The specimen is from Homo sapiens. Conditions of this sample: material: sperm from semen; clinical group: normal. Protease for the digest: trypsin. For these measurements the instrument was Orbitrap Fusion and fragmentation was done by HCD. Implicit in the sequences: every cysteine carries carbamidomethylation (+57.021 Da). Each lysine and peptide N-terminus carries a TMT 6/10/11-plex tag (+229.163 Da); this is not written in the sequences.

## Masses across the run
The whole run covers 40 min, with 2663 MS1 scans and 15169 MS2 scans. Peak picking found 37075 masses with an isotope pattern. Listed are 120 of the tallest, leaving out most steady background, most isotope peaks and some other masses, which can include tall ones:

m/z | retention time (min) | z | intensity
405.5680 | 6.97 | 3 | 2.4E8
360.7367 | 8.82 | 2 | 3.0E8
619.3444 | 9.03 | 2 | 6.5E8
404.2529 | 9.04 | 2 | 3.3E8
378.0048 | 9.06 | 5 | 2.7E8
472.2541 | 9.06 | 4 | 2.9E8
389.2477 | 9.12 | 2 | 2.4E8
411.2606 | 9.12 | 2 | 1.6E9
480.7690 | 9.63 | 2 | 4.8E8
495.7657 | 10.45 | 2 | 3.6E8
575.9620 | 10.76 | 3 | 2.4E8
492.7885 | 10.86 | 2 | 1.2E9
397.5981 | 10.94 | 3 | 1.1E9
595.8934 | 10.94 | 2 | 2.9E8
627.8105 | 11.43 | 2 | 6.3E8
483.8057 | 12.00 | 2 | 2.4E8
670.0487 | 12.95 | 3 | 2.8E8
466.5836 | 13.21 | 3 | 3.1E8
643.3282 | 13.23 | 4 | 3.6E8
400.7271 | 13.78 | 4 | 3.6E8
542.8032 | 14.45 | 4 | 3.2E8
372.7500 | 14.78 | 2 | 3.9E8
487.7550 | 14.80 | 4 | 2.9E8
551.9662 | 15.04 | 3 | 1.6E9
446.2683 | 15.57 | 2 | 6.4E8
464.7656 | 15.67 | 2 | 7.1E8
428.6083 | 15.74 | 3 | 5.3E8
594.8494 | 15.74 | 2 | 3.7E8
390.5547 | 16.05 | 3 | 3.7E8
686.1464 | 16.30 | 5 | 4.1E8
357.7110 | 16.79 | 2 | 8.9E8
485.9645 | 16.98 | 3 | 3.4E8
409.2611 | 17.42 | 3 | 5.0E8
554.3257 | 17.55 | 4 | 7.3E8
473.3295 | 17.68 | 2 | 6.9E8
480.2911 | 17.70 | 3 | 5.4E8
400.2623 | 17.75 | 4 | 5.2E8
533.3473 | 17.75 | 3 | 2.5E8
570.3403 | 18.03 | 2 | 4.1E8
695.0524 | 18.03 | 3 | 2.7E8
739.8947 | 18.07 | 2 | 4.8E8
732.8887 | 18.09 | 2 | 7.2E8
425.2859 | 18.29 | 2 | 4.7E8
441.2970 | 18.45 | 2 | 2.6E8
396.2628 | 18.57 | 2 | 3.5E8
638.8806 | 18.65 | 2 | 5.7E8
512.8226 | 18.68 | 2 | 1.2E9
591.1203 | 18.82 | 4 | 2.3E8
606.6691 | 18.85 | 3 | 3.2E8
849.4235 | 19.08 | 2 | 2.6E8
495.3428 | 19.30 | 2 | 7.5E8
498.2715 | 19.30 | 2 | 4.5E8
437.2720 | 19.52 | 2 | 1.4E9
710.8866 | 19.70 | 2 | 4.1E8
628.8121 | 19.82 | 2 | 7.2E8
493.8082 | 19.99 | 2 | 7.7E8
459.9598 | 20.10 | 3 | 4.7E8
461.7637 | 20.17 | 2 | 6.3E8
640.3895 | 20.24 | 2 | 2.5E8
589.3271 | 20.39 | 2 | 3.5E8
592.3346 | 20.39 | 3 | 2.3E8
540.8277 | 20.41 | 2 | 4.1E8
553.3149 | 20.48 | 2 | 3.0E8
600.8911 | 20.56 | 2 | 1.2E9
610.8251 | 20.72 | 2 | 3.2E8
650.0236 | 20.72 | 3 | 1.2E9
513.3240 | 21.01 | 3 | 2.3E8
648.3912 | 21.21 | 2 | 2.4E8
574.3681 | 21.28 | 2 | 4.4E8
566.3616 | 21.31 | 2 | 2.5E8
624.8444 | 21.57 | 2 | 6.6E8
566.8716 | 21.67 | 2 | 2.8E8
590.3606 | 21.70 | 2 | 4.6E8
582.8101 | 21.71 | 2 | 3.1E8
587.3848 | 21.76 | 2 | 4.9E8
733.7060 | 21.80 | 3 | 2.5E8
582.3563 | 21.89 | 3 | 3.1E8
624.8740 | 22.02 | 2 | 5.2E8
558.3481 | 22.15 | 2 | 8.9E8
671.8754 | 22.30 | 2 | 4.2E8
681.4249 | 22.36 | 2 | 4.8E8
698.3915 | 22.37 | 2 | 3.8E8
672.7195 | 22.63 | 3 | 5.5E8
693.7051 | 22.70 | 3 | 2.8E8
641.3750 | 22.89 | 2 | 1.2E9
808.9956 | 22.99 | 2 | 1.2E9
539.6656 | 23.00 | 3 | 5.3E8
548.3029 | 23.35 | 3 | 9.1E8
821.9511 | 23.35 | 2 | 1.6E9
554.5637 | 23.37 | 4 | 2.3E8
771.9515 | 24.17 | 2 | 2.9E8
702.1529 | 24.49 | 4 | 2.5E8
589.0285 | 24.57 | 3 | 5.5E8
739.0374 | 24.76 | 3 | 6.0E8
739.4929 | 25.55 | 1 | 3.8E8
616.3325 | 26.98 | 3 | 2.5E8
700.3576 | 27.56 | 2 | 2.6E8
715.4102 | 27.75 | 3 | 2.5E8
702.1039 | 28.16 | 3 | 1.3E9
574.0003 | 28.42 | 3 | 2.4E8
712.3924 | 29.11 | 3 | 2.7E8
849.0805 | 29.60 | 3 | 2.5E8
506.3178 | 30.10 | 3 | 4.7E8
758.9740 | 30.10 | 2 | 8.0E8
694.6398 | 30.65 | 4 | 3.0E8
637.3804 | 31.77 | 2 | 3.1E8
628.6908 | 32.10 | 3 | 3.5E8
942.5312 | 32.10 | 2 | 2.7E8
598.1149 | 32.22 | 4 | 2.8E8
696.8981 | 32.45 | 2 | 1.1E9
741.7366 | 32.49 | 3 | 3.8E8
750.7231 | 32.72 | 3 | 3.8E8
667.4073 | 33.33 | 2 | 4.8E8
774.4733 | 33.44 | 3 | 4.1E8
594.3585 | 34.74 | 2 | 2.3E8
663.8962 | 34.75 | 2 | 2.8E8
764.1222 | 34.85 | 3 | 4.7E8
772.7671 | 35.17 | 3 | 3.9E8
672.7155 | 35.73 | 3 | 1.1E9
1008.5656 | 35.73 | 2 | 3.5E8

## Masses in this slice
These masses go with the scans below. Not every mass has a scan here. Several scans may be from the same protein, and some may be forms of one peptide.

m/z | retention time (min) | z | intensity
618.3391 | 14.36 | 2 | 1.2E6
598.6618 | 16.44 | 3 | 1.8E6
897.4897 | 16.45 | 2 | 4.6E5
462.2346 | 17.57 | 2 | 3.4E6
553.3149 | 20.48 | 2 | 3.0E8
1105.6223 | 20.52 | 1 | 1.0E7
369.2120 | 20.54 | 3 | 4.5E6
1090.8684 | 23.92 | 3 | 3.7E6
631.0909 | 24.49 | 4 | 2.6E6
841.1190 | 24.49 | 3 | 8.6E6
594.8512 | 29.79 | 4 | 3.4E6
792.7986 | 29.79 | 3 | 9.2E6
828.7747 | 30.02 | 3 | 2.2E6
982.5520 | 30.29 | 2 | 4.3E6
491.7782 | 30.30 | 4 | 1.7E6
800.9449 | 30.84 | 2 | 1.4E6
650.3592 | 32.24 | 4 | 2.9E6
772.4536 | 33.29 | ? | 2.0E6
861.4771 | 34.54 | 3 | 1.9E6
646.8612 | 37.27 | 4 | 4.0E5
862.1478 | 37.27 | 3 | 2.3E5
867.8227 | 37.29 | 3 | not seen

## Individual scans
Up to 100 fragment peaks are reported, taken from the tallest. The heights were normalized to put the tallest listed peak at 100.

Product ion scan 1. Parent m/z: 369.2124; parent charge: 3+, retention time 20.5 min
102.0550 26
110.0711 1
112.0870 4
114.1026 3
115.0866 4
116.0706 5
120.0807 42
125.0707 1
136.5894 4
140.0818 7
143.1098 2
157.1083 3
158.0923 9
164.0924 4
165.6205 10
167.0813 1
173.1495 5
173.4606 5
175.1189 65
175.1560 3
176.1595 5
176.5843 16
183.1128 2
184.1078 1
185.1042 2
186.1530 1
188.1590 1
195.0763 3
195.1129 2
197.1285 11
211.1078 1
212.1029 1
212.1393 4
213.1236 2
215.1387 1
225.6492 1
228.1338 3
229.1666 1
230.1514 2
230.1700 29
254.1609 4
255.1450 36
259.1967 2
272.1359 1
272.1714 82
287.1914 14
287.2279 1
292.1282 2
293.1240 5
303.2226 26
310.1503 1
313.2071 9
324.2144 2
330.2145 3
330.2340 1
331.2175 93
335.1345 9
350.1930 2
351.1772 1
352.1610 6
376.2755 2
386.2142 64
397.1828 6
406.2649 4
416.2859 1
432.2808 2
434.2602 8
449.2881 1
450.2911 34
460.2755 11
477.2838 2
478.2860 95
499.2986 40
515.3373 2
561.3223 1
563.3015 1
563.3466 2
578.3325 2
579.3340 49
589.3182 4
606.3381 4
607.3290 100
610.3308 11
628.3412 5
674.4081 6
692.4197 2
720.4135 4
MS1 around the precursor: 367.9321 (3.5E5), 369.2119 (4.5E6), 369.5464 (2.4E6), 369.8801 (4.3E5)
Peak identities: y1+ +R 175.1189, y2+ +P 272.1714, y2++ 136.5894, y3+ +N 386.2142, y4+ +I 499.2986, y5+ +E 628.3412, b1+ +T 331.2175, b2+ +F 478.2860, b3+ +E 607.3290, b4+ +I 720.4135, y1-H2O+ 157.1083, y1-NH3+ 158.0923, y2-H2O+ 254.1609, y2-NH3+ 255.1450, y5-H2O+ 610.3308, b2-H2O+ 460.2755, b3-H2O+ 589.3182, a1+ 303.2226, a2+ 450.2911, a3+ 579.3340, a4+ 692.4197, NP-CO internal 184.1078, NP internal 212.1029, IN internal 228.1338, immonium E 102.0550, immonium R-NH3 112.0870, immonium F 120.0807, intact tag 230.1700
Call: TFEINPR (0.99)

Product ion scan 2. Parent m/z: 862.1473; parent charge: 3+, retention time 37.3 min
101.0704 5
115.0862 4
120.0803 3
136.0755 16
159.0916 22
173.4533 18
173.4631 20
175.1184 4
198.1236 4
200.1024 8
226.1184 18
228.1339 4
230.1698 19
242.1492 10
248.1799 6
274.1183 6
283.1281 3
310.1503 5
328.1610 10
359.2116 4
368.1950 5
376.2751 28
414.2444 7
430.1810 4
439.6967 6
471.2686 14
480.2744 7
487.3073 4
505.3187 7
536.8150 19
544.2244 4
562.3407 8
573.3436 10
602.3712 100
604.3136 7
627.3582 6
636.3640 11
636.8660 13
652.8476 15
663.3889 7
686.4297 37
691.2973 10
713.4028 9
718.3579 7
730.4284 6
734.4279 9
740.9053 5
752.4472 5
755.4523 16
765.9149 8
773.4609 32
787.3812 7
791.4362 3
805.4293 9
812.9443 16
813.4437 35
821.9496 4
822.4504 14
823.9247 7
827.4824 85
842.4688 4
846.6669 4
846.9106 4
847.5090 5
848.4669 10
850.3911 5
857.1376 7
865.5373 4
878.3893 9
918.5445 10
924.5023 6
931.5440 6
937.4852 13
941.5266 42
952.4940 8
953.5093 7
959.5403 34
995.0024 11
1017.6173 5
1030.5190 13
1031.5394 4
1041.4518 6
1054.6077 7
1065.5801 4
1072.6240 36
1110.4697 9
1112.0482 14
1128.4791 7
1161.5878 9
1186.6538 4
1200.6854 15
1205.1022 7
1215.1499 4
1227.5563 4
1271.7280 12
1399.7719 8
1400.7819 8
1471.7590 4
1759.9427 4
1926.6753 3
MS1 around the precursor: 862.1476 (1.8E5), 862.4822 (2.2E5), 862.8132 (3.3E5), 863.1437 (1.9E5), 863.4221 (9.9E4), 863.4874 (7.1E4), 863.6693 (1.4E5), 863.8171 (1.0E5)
Peak identities: y1+ +K 376.2751, y2+ +E 505.3187, y3+ +P 602.3712, y4+ +Q 730.4284, y5+ +P 827.4824, y5++ 414.2444, y6+ +N 941.5266, y6++ 471.2686, y7+ +L 1054.6077, y12++ 813.4437, b1+ +E 359.2116, b3+ +TL 573.3436, b4+ +I 686.4297, b5+ +S 773.4609, b6+ +W 959.5403, b7+ +L 1072.6240, b8+ +Q 1200.6854, b9+ +A 1271.7280, b10+ +Q 1399.7719, y2-H2O+ 487.3073, y4-NH3+ 713.4028, y6-NH3+ 924.5023, b5-H2O+ 755.4523, a6+ 931.5440, PQ-CO internal 198.1236, QA internal 200.1024, PQ internal 226.1184, LN internal 228.1339, LQ internal 242.1492, SW internal 274.1183, QAQ internal 328.1610, immonium Q 101.0704, immonium W 159.0916, intact tag 230.1698, b10+ isotope 1400.7819
Call: ETLISWLQAQMLNPQPEK (0.99)

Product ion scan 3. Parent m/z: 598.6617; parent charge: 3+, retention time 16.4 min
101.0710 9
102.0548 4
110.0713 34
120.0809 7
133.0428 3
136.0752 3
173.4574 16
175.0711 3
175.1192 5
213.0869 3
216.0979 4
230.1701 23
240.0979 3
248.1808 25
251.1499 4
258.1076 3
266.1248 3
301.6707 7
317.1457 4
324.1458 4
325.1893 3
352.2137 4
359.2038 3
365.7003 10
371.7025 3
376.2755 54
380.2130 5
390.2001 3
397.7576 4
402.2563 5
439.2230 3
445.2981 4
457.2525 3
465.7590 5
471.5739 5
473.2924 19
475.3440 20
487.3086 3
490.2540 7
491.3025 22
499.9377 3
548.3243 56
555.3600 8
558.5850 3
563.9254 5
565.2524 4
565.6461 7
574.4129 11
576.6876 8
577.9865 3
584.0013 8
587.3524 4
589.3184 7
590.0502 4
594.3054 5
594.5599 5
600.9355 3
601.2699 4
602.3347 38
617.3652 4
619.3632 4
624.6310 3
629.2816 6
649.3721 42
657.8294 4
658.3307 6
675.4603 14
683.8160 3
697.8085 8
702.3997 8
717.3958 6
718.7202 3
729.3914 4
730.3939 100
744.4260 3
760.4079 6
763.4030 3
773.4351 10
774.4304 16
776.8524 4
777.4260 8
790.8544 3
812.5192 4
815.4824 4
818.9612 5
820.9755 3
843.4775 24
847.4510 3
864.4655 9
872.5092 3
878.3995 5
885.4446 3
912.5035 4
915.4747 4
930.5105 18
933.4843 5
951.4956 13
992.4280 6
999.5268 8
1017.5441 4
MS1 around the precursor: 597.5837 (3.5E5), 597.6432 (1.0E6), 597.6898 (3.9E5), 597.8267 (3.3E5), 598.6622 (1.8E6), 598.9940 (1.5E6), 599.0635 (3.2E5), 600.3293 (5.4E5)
Peak identities: y1+ +K 376.2755, y2+ +N(deam) 491.3025, y3+ +G 548.3243, y4+ +T 649.3721, y4++ 325.1893, y5+ +Q 777.4260, y6+ +S 864.4655, y7+ +S 951.4956, b2+ +AT 402.2563, b3+ +A 473.2924, b4+ +E 602.3347, b5+ +Q 730.3939, b6+ +I 843.4775, b7+ +S 930.5105, b8+ +S 1017.5441, y5-NH3+ 760.4079, y5-H2O++ 380.2130, y7-H2O+ 933.4843, b7-H2O+ 912.5035, b8-H2O+ 999.5268, a3+ 445.2981, a5+ 702.3997, a6+ 815.4824, SS internal 175.0711, SQ internal 216.0979, EQ-H2O internal 240.0979, EQ internal 258.1076, SQT internal 317.1457, immonium Q 101.0710, immonium E 102.0548, intact tag 230.1701
Call: ATAEQISSQTGN(deam)K (0.99)

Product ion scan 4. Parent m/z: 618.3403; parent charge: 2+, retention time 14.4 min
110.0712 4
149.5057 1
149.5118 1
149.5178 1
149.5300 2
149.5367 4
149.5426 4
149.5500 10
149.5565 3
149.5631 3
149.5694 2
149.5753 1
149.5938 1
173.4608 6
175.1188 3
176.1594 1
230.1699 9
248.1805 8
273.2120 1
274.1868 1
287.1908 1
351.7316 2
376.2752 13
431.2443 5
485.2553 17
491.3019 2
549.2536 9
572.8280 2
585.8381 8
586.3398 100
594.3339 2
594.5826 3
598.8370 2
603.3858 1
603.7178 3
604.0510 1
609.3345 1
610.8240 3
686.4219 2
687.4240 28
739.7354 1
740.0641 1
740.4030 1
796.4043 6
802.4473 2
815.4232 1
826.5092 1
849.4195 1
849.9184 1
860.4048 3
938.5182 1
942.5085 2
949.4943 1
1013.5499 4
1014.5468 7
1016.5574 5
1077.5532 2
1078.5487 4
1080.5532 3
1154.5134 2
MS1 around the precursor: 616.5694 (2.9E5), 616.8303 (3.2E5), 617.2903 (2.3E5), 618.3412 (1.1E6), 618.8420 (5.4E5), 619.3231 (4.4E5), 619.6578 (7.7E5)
Peak identities: y1+ +K 376.2752, y2+ +D 491.3019, y4+ +PV 687.4240, y5+ +D 802.4473, y6+ +M(ox) 949.4943, b1+ +G 287.1908, b3+ +M(ox)D 549.2536, b6+ +PVD 860.4048, b3-CH4SO+ 485.2553, b6-CH4SO+ 796.4043, parent-CH4SO++ 586.3398, parent-H2O++ 609.3345, intact tag 230.1699
Call: GM(ox)DPVDK (0.99)

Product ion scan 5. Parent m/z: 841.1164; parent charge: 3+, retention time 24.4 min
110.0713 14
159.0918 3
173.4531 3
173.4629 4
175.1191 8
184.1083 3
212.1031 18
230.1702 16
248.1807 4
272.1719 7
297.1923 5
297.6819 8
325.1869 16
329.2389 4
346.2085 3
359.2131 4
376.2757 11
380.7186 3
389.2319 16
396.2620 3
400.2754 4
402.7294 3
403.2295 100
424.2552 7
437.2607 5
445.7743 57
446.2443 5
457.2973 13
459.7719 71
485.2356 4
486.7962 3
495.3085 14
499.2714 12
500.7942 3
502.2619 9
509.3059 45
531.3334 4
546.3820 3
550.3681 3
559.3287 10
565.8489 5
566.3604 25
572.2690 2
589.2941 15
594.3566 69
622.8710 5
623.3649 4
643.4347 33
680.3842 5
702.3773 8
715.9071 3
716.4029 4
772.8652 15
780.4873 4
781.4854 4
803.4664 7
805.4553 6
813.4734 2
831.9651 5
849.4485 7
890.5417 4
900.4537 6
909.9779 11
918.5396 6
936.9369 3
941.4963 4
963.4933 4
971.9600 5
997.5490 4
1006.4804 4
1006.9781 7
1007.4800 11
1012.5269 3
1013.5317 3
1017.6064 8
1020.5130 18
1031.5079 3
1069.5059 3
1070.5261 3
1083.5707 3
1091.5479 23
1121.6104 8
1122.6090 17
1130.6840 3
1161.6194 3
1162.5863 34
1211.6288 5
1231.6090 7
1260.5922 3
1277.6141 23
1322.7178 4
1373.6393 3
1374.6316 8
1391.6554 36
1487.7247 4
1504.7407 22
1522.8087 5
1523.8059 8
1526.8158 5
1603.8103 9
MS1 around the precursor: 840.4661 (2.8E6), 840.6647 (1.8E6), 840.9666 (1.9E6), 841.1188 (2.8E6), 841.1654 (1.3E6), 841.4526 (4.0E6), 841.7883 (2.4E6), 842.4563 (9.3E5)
Peak identities: y1+ +R 175.1191, y4+ +PTE 502.2619, y5+ +S 589.2941, y6+ +I 702.3773, y7+ +F 849.4485, y8+ +N 963.4933, y9+ +G 1020.5130, y10+ +A 1091.5479, y11+ +A 1162.5863, y12+ +N(deam) 1277.6141, y13+ +N 1391.6554, y14+ +I 1504.7407, y15+ +V 1603.8103, b1+ +V 329.2389, b2+ +A 400.2754, b3+ +G 457.2973, b4+ +H 594.3566, b4++ 297.6819, b5++ +P 346.2085, b6+ +N 805.4553, b6++ 403.2295, b7+ +I 918.5396, b7++ 459.7719, b8+ +V 1017.6064, b8++ 509.3059, b9+ +I 1130.6840, b9++ 565.8489, b10++ +N 622.8710, b11++ +N(deam) 680.3842, b12++ +A 715.9071, y4-NH3+ 485.2356, y5-NH3+ 572.2690, y12-NH3+ 1260.5922, y13-H2O+ 1373.6393, y13-NH3+ 1374.6316, y14-NH3+ 1487.7247, b8-NH3++ 500.7942, a4+ 566.3604, a7+ 890.5417, PN-CO internal 184.1083, PN internal 212.1031, PNI internal 325.1869, PNIV internal 424.2552, immonium H 110.0713, intact tag 230.1702, b12++ isotope 716.4029
Call: VAGHPNIVINN(deam)AAGNFISPTER (0.99)

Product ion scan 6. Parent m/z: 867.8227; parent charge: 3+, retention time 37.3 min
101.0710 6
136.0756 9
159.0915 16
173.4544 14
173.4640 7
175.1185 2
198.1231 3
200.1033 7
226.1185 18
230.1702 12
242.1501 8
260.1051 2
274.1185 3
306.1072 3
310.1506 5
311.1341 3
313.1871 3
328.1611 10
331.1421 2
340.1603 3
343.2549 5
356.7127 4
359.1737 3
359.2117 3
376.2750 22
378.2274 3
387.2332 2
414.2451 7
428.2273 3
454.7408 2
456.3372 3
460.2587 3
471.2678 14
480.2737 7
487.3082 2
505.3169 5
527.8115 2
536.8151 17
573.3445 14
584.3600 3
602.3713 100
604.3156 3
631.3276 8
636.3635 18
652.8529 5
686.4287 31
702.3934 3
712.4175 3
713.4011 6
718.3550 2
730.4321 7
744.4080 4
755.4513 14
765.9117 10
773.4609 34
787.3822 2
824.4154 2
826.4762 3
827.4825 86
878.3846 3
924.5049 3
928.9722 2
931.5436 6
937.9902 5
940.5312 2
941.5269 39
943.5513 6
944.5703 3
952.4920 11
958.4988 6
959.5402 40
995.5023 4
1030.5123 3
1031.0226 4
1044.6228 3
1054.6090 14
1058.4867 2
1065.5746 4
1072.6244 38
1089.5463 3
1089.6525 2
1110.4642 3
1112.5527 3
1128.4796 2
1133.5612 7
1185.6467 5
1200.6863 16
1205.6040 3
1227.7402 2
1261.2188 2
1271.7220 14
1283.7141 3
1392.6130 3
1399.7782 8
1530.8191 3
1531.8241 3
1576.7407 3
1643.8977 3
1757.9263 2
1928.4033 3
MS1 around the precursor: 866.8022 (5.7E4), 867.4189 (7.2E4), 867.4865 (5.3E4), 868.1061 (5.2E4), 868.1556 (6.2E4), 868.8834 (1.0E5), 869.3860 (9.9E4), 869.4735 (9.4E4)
Peak identities: y1+ +K 376.2750, y2+ +E 505.3169, y3+ +P 602.3713, y4+ +Q 730.4321, y5+ +P 827.4825, y5++ 414.2451, y6+ +N 941.5269, y6++ 471.2678, y7+ +L 1054.6090, y7++ 527.8115, b1+ +E 359.2117, b2+ +T 460.2587, b3+ +L 573.3445, b4+ +I 686.4287, b5+ +S 773.4609, b6+ +W 959.5402, b7+ +L 1072.6244, b8+ +Q 1200.6863, b9+ +A 1271.7220, b10+ +Q 1399.7782, y2-H2O+ 487.3082, y3-H2O+ 584.3600, y4-H2O+ 712.4175, y4-NH3+ 713.4011, y4-H2O++ 356.7127, y6-NH3+ 924.5049, b5-H2O+ 755.4513, a6+ 931.5436, a7+ 1044.6228, PQ-CO internal 198.1231, QA internal 200.1033, PQ internal 226.1185, LQ internal 242.1501, SW internal 274.1185, LQA internal 313.1871, QAQ internal 328.1611, NPQ internal 340.1603, WLQ internal 428.2273, immonium Q 101.0710, immonium W 159.0915, intact tag 230.1702
Call: ETLISWLQAQM(ox)LNPQPEK via the M+1 peak (0.90)

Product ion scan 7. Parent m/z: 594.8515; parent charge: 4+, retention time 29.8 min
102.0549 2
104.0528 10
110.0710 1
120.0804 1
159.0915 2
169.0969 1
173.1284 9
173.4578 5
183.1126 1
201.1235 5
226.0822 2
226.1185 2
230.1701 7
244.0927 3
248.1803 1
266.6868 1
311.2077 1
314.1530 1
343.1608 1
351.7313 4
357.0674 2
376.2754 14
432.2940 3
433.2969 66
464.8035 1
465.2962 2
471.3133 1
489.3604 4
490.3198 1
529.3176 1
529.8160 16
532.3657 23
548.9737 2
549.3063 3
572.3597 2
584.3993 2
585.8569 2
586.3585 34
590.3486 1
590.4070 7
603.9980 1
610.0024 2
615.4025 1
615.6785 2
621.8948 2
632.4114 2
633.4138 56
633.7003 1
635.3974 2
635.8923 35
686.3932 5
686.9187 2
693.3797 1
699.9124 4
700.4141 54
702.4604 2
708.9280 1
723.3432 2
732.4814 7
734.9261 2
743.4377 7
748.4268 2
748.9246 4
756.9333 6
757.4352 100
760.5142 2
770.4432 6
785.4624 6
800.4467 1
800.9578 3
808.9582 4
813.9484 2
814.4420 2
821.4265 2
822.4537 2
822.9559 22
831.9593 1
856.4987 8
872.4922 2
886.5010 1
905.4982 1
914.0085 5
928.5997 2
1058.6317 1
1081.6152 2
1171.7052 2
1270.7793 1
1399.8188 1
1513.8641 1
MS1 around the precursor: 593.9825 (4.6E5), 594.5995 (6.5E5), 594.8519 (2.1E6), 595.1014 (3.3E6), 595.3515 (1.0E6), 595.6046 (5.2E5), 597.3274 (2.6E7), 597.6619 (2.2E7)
Peak identities: y1+ +K 376.2754, y2+ +G 433.2969, y3+ +V 532.3657, y3++ 266.6868, y4+ +T 633.4138, y5+ +V 732.4814, b2+ +KD 702.4604, b2++ 351.7313, b4++ +QV 465.2962, b5+ +E 1058.6317, b5++ 529.8160, b6+ +L 1171.7052, b6++ 586.3585, b7+ +V 1270.7793, b7++ 635.8923, b8+ +E 1399.8188, b8++ 700.4141, b9+ +N 1513.8641, b9++ 757.4352, b10++ +M 822.9559, b11++ +V 872.4922, y4-H2O+ 615.4025, b9-H2O++ 748.4268, b9-NH3++ 748.9246, b10-H2O++ 813.9484, b10-NH3++ 814.4420, b12-H2O++ 914.0085, parent-H2O++++ 590.3486, VT-CO internal 173.1284, VT-H2O internal 183.1126, VT internal 201.1235, DQ internal 244.0927, DQV internal 343.1608, immonium E 102.0549, immonium M 104.0528, intact tag 230.1701
Call: KDQVELVENMVTVGK (0.99)

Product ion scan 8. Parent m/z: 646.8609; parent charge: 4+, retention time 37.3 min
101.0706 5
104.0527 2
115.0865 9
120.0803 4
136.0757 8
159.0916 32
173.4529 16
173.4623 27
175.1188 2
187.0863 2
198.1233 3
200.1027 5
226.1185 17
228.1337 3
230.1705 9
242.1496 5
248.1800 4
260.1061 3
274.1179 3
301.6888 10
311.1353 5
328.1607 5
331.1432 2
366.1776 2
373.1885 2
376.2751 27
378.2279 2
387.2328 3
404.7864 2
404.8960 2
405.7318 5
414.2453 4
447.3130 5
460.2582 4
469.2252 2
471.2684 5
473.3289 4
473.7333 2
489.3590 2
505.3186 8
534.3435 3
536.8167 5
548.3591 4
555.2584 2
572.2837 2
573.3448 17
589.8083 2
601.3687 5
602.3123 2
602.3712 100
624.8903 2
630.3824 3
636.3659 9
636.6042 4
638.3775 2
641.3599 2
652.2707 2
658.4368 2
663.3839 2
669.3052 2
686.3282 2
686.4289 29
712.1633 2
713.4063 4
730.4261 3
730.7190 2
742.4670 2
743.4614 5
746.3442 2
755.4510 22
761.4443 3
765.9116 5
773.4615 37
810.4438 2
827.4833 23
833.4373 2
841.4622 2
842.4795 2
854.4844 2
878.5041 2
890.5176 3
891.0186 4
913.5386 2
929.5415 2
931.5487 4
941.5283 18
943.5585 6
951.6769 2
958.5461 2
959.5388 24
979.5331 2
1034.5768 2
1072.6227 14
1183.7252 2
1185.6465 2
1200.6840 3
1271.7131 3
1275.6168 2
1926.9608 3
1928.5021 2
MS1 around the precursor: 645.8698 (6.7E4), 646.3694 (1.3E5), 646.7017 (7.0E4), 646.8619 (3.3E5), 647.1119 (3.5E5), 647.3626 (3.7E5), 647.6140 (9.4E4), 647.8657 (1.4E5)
The same neutral mass as scan 2, at another charge and at about the same time. Recurring here: scan 2's y1+, y2+, y3+, y4+, y5+, y5++, y6+ and y6++.
Peak identities: y1+ +K 376.2751, y2+ +E 505.3186, y3+ +P 602.3712, y3++ 301.6888, y4+ +Q 730.4261, y5+ +P 827.4833, y5++ 414.2453, y6+ +N 941.5283, y6++ 471.2684, y8+ +ML 1185.6465, b2+ +ET 460.2582, b3+ +L 573.3448, b4+ +I 686.4289, b5+ +S 773.4615, b6+ +W 959.5388, b7+ +L 1072.6227, b8+ +Q 1200.6840, b9+ +A 1271.7131, y4-NH3+ 713.4063, y5-NH3++ 405.7318, b5-H2O+ 755.4510, a4+ 658.4368, a6+ 931.5487, PQ-CO internal 198.1233, QA internal 200.1027, PQ internal 226.1185, LN internal 228.1337, LQ internal 242.1496, QM internal 260.1061, SW internal 274.1179, QAQ internal 328.1607, AQM internal 331.1432, QML internal 373.1885, immonium Q 101.0706, immonium M 104.0527, immonium W 159.0916, intact tag 230.1705
Call: ETLISWLQAQMLNPQPEK (0.99)

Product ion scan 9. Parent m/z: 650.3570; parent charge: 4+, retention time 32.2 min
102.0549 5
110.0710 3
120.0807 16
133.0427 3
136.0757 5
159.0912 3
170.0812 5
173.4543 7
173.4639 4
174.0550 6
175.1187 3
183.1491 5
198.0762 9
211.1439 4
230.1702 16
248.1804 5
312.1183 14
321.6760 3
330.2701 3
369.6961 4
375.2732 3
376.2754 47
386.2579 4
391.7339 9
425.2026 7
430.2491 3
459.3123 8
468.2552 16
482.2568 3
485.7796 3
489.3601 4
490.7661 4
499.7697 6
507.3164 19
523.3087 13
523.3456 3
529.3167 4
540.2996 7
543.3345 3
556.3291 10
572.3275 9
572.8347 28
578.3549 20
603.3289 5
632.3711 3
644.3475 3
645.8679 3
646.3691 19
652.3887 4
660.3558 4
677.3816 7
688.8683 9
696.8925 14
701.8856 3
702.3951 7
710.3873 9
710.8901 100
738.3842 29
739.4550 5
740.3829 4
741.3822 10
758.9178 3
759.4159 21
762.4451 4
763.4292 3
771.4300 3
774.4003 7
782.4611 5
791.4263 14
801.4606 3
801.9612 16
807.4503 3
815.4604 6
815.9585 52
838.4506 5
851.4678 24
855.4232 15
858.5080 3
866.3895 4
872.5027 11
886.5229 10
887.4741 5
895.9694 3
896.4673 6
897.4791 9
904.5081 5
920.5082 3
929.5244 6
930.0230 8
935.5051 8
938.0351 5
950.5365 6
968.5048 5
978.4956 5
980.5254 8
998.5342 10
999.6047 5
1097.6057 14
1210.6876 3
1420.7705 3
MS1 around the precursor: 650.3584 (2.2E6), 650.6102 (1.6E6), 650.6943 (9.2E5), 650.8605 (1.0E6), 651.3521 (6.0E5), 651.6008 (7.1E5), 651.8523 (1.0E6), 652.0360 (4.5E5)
Peak identities: y1+ +K 376.2754, y2+ +M(ox) 523.3087, y3+ +W(diox) 741.3822, y4+ +N 855.4232, y5+ +L 968.5048, b2+ +EA 430.2491, b3+ +V 529.3167, b6++ +EKE 572.8347, b7++ +F 646.3691, b8+ +E 1420.7705, b8++ 710.8901, b9++ +P 759.4159, b10++ +L 815.9585, b11++ +L 872.5027, b12++ +N 929.5244, y2-CH4SO+ 459.3123, y3-CH4SO+ 677.3816, y4-CH4SO+ 791.4263, y5-CH4SO+ 904.5081, b8-H2O++ 701.8856, b10-NH3++ 807.4503, b12-H2O++ 920.5082, immonium E 102.0549, immonium F 120.0807, immonium W 159.0912, intact tag 230.1702, b12++ isotope 930.0230
Call: EAVEKEFEPLLNW(diox)M(ox)K (0.90)

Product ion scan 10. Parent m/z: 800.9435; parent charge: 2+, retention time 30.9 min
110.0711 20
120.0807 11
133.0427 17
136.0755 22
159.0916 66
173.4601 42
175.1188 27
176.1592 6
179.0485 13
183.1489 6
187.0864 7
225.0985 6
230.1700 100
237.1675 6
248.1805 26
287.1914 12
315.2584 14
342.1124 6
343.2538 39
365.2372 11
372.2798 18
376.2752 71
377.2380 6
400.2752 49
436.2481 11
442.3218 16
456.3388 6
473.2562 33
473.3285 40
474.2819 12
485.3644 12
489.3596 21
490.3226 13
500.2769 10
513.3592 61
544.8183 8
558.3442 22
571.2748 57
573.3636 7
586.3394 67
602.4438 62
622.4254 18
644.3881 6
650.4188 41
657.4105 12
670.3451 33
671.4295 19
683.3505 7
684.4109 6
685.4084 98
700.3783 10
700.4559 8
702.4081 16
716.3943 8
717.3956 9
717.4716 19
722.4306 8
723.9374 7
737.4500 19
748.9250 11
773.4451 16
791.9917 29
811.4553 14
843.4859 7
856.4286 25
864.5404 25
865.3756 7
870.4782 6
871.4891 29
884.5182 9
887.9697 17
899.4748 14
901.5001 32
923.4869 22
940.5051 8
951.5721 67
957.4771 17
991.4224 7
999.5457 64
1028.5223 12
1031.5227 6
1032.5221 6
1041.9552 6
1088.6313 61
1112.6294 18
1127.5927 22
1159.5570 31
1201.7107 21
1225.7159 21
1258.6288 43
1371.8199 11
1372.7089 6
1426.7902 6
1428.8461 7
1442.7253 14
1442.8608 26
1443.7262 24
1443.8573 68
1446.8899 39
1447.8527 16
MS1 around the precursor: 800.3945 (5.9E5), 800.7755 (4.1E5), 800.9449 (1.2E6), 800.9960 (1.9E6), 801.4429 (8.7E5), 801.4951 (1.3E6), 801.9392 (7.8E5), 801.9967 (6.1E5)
Peak identities: y1+ +R 175.1188, y3+ +WL 474.2819, y5+ +PE 700.3783, y7+ +AQ 899.4748, y8+ +E 1028.5223, y9+ +M 1159.5570, y10+ +V 1258.6288, b1+ +L 343.2538, b2+ +V 442.3218, b3+ +M 573.3636, b4+ +E 702.4081, b5+ +A 773.4451, b6+ +Q 901.5001, b8+ +PE 1127.5927, y5-NH3+ 683.3505, y9-H2O++ 571.2748, a1+ 315.2584, immonium W 159.0916, intact tag 230.1700
Call: LVMEAQPEWLR (0.99)
Likely also present: GLLHSFDLLK, charge 2, m/z 801.00; its peaks: y1+ 376.2752, b2+ 400.2752, y2+ 489.3596, b3+ 513.3592, y3+ 602.4438, b4+ 650.4188, y4+ 717.4716, b5+ 737.4500, y5+ 864.5404, b6+ 884.5182, y6+ 951.5721, b7+ 999.5457, y7+ 1088.6313, b8+ 1112.6294, y8+ 1201.7107, b9+ 1225.7159

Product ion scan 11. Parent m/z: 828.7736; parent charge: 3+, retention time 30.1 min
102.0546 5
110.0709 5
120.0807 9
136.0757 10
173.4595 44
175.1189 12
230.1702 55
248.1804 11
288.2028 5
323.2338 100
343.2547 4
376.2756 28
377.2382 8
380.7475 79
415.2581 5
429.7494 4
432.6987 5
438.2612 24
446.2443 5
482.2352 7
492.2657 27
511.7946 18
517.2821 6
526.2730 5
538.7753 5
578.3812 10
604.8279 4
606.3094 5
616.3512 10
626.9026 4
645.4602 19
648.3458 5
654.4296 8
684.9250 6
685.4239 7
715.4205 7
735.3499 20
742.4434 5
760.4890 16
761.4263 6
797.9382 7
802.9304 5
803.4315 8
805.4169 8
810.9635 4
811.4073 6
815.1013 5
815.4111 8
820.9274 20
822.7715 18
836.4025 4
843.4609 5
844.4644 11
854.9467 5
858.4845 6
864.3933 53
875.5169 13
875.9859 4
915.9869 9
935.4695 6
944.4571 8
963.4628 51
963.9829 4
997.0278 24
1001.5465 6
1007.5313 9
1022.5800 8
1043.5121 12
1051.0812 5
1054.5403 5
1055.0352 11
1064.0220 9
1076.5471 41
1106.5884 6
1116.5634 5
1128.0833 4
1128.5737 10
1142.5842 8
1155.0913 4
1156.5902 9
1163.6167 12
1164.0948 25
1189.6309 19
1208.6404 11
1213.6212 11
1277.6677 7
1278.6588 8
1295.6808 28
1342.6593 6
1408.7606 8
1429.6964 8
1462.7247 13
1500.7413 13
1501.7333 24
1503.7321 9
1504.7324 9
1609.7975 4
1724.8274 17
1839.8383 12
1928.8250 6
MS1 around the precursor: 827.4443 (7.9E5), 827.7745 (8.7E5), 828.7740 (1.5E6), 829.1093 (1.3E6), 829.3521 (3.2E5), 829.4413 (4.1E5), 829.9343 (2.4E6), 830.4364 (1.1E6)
Peak identities: y1+ +K 376.2756, y3+ +LR 645.4602, y3++ 323.2338, y4+ +D 760.4890, y4++ 380.7475, y5+ +N(deam) 875.5169, y5++ 438.2612, y6+ +F 1022.5800, y6++ 511.7946, y8+ +GE 1208.6404, y8++ 604.8279, y9+ +S 1295.6808, y9++ 648.3458, y10+ +I 1408.7606, y11++ +L 761.4263, y12++ +V 810.9635, y16++ 997.0278, y17++ +D 1054.5403, b1+ +F 377.2382, b2+ +D 492.2657, b4+ +GG 606.3094, b5+ +E 735.3499, b6+ +E 864.3933, b7+ +V 963.4628, b8+ +L 1076.5471, b9+ +I 1189.6309, b12+ +SGE 1462.7247, b13+ +F 1609.7975, b14+ +N(deam) 1724.8274, b15+ +D 1839.8383, y5-NH3+ 858.4845, y5-NH3++ 429.7494, y9-H2O+ 1277.6677, y9-NH3+ 1278.6588, a6+ 836.4025, a7+ 935.4695, parent-H2O+++ 822.7715, immonium E 102.0546, immonium F 120.0807, intact tag 230.1702, y17++ isotope 1055.0352
Call: FDGGEEVLISGEFN(deam)DLRK (0.99)

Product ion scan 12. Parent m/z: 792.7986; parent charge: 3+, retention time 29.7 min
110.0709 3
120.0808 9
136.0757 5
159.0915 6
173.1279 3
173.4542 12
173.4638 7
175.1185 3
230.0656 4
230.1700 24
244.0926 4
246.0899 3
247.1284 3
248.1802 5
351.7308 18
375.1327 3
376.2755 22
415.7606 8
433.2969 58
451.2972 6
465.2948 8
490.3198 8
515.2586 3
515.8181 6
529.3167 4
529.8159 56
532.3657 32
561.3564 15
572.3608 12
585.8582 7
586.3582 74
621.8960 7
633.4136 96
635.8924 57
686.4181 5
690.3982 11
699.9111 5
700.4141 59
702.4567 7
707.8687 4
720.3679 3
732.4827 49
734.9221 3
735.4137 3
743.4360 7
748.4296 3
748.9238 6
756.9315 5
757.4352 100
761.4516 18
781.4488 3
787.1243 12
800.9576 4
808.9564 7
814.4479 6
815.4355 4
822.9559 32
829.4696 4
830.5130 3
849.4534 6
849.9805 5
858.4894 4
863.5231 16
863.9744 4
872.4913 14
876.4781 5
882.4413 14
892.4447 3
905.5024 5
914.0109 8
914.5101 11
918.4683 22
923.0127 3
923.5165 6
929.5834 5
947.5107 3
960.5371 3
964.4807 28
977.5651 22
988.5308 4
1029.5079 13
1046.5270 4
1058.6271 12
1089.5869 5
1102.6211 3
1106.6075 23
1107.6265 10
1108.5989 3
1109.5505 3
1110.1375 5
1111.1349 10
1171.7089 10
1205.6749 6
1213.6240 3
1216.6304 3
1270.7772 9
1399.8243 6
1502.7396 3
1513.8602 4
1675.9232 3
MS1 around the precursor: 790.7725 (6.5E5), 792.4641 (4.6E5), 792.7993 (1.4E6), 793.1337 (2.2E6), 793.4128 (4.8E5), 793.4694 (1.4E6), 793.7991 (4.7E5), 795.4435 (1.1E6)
The same neutral mass as scan 7, at another charge and at about the same time. Shared peaks include scan 7's b9++, b10++, b11++, y1+, y2+, y3+, y4+ and y5+.
Peak identities: y1+ +K 376.2755, y2+ +G 433.2969, y3+ +V 532.3657, y4+ +T 633.4136, y5+ +V 732.4827, y6+ +M 863.5231, y7+ +N 977.5651, y8+ +E 1106.6075, y9+ +V 1205.6749, b2+ +KD 702.4567, b2++ 351.7308, b3+ +Q 830.5130, b3++ 415.7606, b4+ +V 929.5834, b4++ 465.2948, b5+ +E 1058.6271, b5++ 529.8159, b6+ +L 1171.7089, b6++ 586.3582, b7+ +V 1270.7772, b7++ 635.8924, b8+ +E 1399.8243, b8++ 700.4141, b9+ +N 1513.8602, b9++ 757.4352, b10++ +M 822.9559, b11++ +V 872.4913, b12++ +T 923.0127, y7-NH3+ 960.5371, y8-NH3+ 1089.5869, b9-H2O++ 748.4296, b9-NH3++ 748.9238, b10-NH3++ 814.4479, b11-NH3++ 863.9744, b12-H2O++ 914.0109, parent-NH3+++ 787.1243, DQ internal 244.0926, NM internal 246.0899, ENM internal 375.1327, intact tag 230.1700, b12-H2O++ isotope 914.5101, b12++ isotope 923.5165
Call: KDQVELVENMVTVGK (0.99)

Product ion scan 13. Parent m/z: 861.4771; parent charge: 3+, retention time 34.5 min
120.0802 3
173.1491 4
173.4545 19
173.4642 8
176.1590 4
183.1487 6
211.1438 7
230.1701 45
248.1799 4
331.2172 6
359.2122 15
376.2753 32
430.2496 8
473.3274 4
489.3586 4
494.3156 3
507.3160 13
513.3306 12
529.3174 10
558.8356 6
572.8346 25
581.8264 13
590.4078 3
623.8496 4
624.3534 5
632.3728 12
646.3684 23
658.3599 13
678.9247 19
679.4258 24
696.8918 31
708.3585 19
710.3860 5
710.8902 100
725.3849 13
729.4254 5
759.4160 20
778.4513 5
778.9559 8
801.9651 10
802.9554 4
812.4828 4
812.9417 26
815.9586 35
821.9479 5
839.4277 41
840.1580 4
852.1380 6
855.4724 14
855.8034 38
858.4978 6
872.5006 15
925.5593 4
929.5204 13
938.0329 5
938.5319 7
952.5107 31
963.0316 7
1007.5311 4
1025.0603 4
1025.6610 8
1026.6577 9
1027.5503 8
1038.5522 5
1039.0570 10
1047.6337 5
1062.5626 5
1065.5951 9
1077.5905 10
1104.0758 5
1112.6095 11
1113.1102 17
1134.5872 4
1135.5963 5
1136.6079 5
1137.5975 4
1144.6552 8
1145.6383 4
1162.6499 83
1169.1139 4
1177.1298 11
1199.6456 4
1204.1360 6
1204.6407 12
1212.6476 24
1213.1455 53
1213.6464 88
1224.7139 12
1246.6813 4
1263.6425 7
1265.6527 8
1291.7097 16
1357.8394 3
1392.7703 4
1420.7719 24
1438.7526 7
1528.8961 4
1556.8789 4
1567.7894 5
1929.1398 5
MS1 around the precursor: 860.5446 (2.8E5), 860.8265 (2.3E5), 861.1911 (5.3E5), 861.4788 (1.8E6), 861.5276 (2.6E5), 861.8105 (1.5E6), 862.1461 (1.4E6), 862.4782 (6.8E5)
Compared with scan 9, the neutral mass is about 15.99 Da lighter. The peaks in common include scan 9's b7++, b8+, b8++, b9++, b10++, b11++, b12++ and y1+. Shifted by that mass: scan 9's y2+ to 507.3160, y3+ to 725.3849, y4+ to 839.4277, y5+ to 952.5107.
Peak identities: y1+ +K 376.2753, y2+ +M 507.3160, y3+ +W(diox) 725.3849, y4+ +N 839.4277, y5+ +L 952.5107, y6+ +L 1065.5951, y7+ +P 1162.6499, y7++ 581.8264, y9+ +FE 1438.7526, y10+ +E 1567.7894, y11++ +K 963.0316, y12++ +E 1027.5503, y14++ +AV 1112.6095, b1+ +E 359.2122, b2+ +A 430.2496, b3+ +V 529.3174, b4+ +E 658.3599, b6+ +KE 1144.6552, b6++ 572.8346, b7++ +F 646.3684, b8+ +E 1420.7719, b8++ 710.8902, b9++ +P 759.4160, b10++ +L 815.9586, b11++ +L 872.5006, b12++ +N 929.5204, b13++ +W(diox) 1038.5522, b14++ +M 1104.0758, y3-NH3+ 708.3585, a1+ 331.2172, a8+ 1392.7703, parent-H2O+++ 855.4724, parent-NH3+++ 855.8034, parent++ 1291.7097, PL-CO internal 183.1487, PL internal 211.1438, immonium F 120.0802, intact tag 230.1701, b13++ isotope 1039.0570, y14++ isotope 1113.1102
Call: EAVEKEFEPLLNW(diox)MK (0.90)

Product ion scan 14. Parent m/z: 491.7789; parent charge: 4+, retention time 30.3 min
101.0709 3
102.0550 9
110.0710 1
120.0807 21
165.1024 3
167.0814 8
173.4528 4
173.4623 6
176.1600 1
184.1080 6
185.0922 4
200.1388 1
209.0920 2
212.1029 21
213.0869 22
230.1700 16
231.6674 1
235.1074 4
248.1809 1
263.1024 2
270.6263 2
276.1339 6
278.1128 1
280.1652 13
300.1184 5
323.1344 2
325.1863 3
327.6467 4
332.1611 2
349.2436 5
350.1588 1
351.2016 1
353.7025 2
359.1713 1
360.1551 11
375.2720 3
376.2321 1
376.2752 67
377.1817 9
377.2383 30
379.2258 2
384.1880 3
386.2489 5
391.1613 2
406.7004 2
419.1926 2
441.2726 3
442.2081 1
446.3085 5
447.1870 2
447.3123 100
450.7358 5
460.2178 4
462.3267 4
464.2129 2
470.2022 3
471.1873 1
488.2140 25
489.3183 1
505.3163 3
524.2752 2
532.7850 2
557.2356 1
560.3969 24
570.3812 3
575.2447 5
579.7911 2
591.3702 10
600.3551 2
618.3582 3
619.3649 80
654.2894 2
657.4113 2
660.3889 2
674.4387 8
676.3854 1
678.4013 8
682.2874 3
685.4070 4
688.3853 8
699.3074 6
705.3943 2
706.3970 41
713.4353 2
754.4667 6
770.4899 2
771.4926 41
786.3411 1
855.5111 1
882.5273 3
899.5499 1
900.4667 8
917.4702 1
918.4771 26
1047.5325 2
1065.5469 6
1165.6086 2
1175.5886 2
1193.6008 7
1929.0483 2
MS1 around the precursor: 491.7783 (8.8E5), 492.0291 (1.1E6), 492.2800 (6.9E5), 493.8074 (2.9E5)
Peak identities: y1+ +K 376.2752, y2+ +A 447.3123, y3+ +I 560.3969, y4+ +N 674.4387, y5+ +P 771.4926, y5++ 386.2489, y6+ +Q 899.5499, b1+ +F 377.2383, b3+ +LE 619.3649, b4+ +S 706.3970, b6+ +PD 918.4771, b7+ +F 1065.5469, b8+ +Q 1193.6008, y4-NH3+ 657.4113, y5-NH3+ 754.4667, y6-NH3+ 882.5273, b4-H2O+ 688.3853, b6-H2O+ 900.4667, b7-H2O+ 1047.5325, b8-H2O+ 1175.5886, a1+ 349.2436, a2+ 462.3267, a3+ 591.3702, a4+ 678.4013, a8+ 1165.6086, SP-H2O internal 167.0814, PN-CO internal 184.1080, SP internal 185.0922, PN internal 212.1029, PD internal 213.0869, DF-CO internal 235.1074, DF internal 263.1024, FQ internal 276.1339, SPD internal 300.1184, PNI internal 325.1863, PDF internal 360.1551, DFQ internal 391.1613, SPDF internal 447.1870, PDFQ internal 488.2140, PDFQPN internal 699.3074, immonium Q 101.0709, immonium E 102.0550, immonium F 120.0807, intact tag 230.1700
Call: FLESPDFQPNIAK (0.99)

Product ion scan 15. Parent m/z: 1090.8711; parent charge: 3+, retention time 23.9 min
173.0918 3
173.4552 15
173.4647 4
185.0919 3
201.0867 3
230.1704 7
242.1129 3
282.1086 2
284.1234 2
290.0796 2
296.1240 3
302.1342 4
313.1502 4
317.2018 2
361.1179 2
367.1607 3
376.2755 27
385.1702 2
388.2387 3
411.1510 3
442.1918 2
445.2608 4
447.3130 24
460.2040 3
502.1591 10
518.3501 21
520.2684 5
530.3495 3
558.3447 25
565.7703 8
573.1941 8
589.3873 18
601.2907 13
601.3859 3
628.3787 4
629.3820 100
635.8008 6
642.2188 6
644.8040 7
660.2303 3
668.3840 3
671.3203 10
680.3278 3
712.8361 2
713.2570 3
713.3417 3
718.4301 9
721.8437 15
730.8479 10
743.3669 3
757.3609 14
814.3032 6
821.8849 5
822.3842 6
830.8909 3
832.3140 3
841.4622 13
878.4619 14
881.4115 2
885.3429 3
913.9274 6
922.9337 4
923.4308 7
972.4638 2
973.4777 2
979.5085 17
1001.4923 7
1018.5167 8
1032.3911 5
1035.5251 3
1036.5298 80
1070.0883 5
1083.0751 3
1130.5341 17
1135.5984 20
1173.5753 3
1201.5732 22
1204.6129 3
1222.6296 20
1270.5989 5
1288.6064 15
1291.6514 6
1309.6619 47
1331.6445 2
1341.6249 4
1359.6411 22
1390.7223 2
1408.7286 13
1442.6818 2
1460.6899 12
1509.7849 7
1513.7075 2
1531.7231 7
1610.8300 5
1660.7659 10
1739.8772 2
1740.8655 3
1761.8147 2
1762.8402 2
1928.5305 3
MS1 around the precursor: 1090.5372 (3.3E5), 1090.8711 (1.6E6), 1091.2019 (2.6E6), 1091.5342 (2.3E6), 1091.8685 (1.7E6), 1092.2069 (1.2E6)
Peak identities: no assignments
Call: no peptide assigned

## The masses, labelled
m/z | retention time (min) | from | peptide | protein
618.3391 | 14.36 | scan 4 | GM(ox)DPVDK | XPOT
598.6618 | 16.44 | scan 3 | ATAEQISSQTGN(deam)K | DECR1
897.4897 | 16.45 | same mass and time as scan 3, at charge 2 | ATAEQISSQTGN(deam)K | DECR1
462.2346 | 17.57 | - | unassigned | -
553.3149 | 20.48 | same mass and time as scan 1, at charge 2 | TFEINPR | HSP90B1 (or a close relative)
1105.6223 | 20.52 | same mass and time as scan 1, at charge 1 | TFEINPR | HSP90B1 (or a close relative)
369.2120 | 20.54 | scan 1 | TFEINPR | HSP90B1 (or a close relative)
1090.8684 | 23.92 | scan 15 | unassigned | -
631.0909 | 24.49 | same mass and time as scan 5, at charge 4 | VAGHPNIVINN(deam)AAGNFISPTER | DECR1
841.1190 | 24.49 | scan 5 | VAGHPNIVINN(deam)AAGNFISPTER | DECR1
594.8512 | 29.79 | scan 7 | KDQVELVENMVTVGK | HINT3
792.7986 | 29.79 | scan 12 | KDQVELVENMVTVGK | HINT3
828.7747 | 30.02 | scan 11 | FDGGEEVLISGEFN(deam)DLRK | DECR1
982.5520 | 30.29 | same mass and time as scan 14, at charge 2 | FLESPDFQPNIAK | PPP2R5D (or a close relative)
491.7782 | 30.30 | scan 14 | FLESPDFQPNIAK | PPP2R5D (or a close relative)
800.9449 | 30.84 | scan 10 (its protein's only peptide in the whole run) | LVMEAQPEWLR | BICD2 (rests on one peptide)
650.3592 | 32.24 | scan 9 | EAVEKEFEPLLNW(diox)M(ox)K | HSP90B1
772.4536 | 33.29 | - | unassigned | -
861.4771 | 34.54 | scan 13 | EAVEKEFEPLLNW(diox)MK | HSP90B1
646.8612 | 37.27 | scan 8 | ETLISWLQAQMLNPQPEK | XPOT
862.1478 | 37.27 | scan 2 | ETLISWLQAQMLNPQPEK | XPOT
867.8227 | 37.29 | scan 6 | ETLISWLQAQM(ox)LNPQPEK via the M+1 peak | XPOT

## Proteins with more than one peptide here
- Scans 1, 9 and 13: 2 peptides of Endoplasmin (HSP90B1, P14625). These scans cover residues 609-623 and 684-690 of its 803 residues. 1 of the peptides could also come from a close relative.
- Scans 2, 4, 6 and 8: 2 peptides of Exportin-T (XPOT, O43592). These scans cover residues 81-98 and 254-260 of its 962 residues.
- Scans 3, 5 and 11: 3 peptides of 2,4-dienoyl-CoA reductase [(3E)-enoyl-CoA-producing], mitochondrial (DECR1, Q16698). These scans cover residues 98-110, 134-155 and 299-316 of its 335 residues.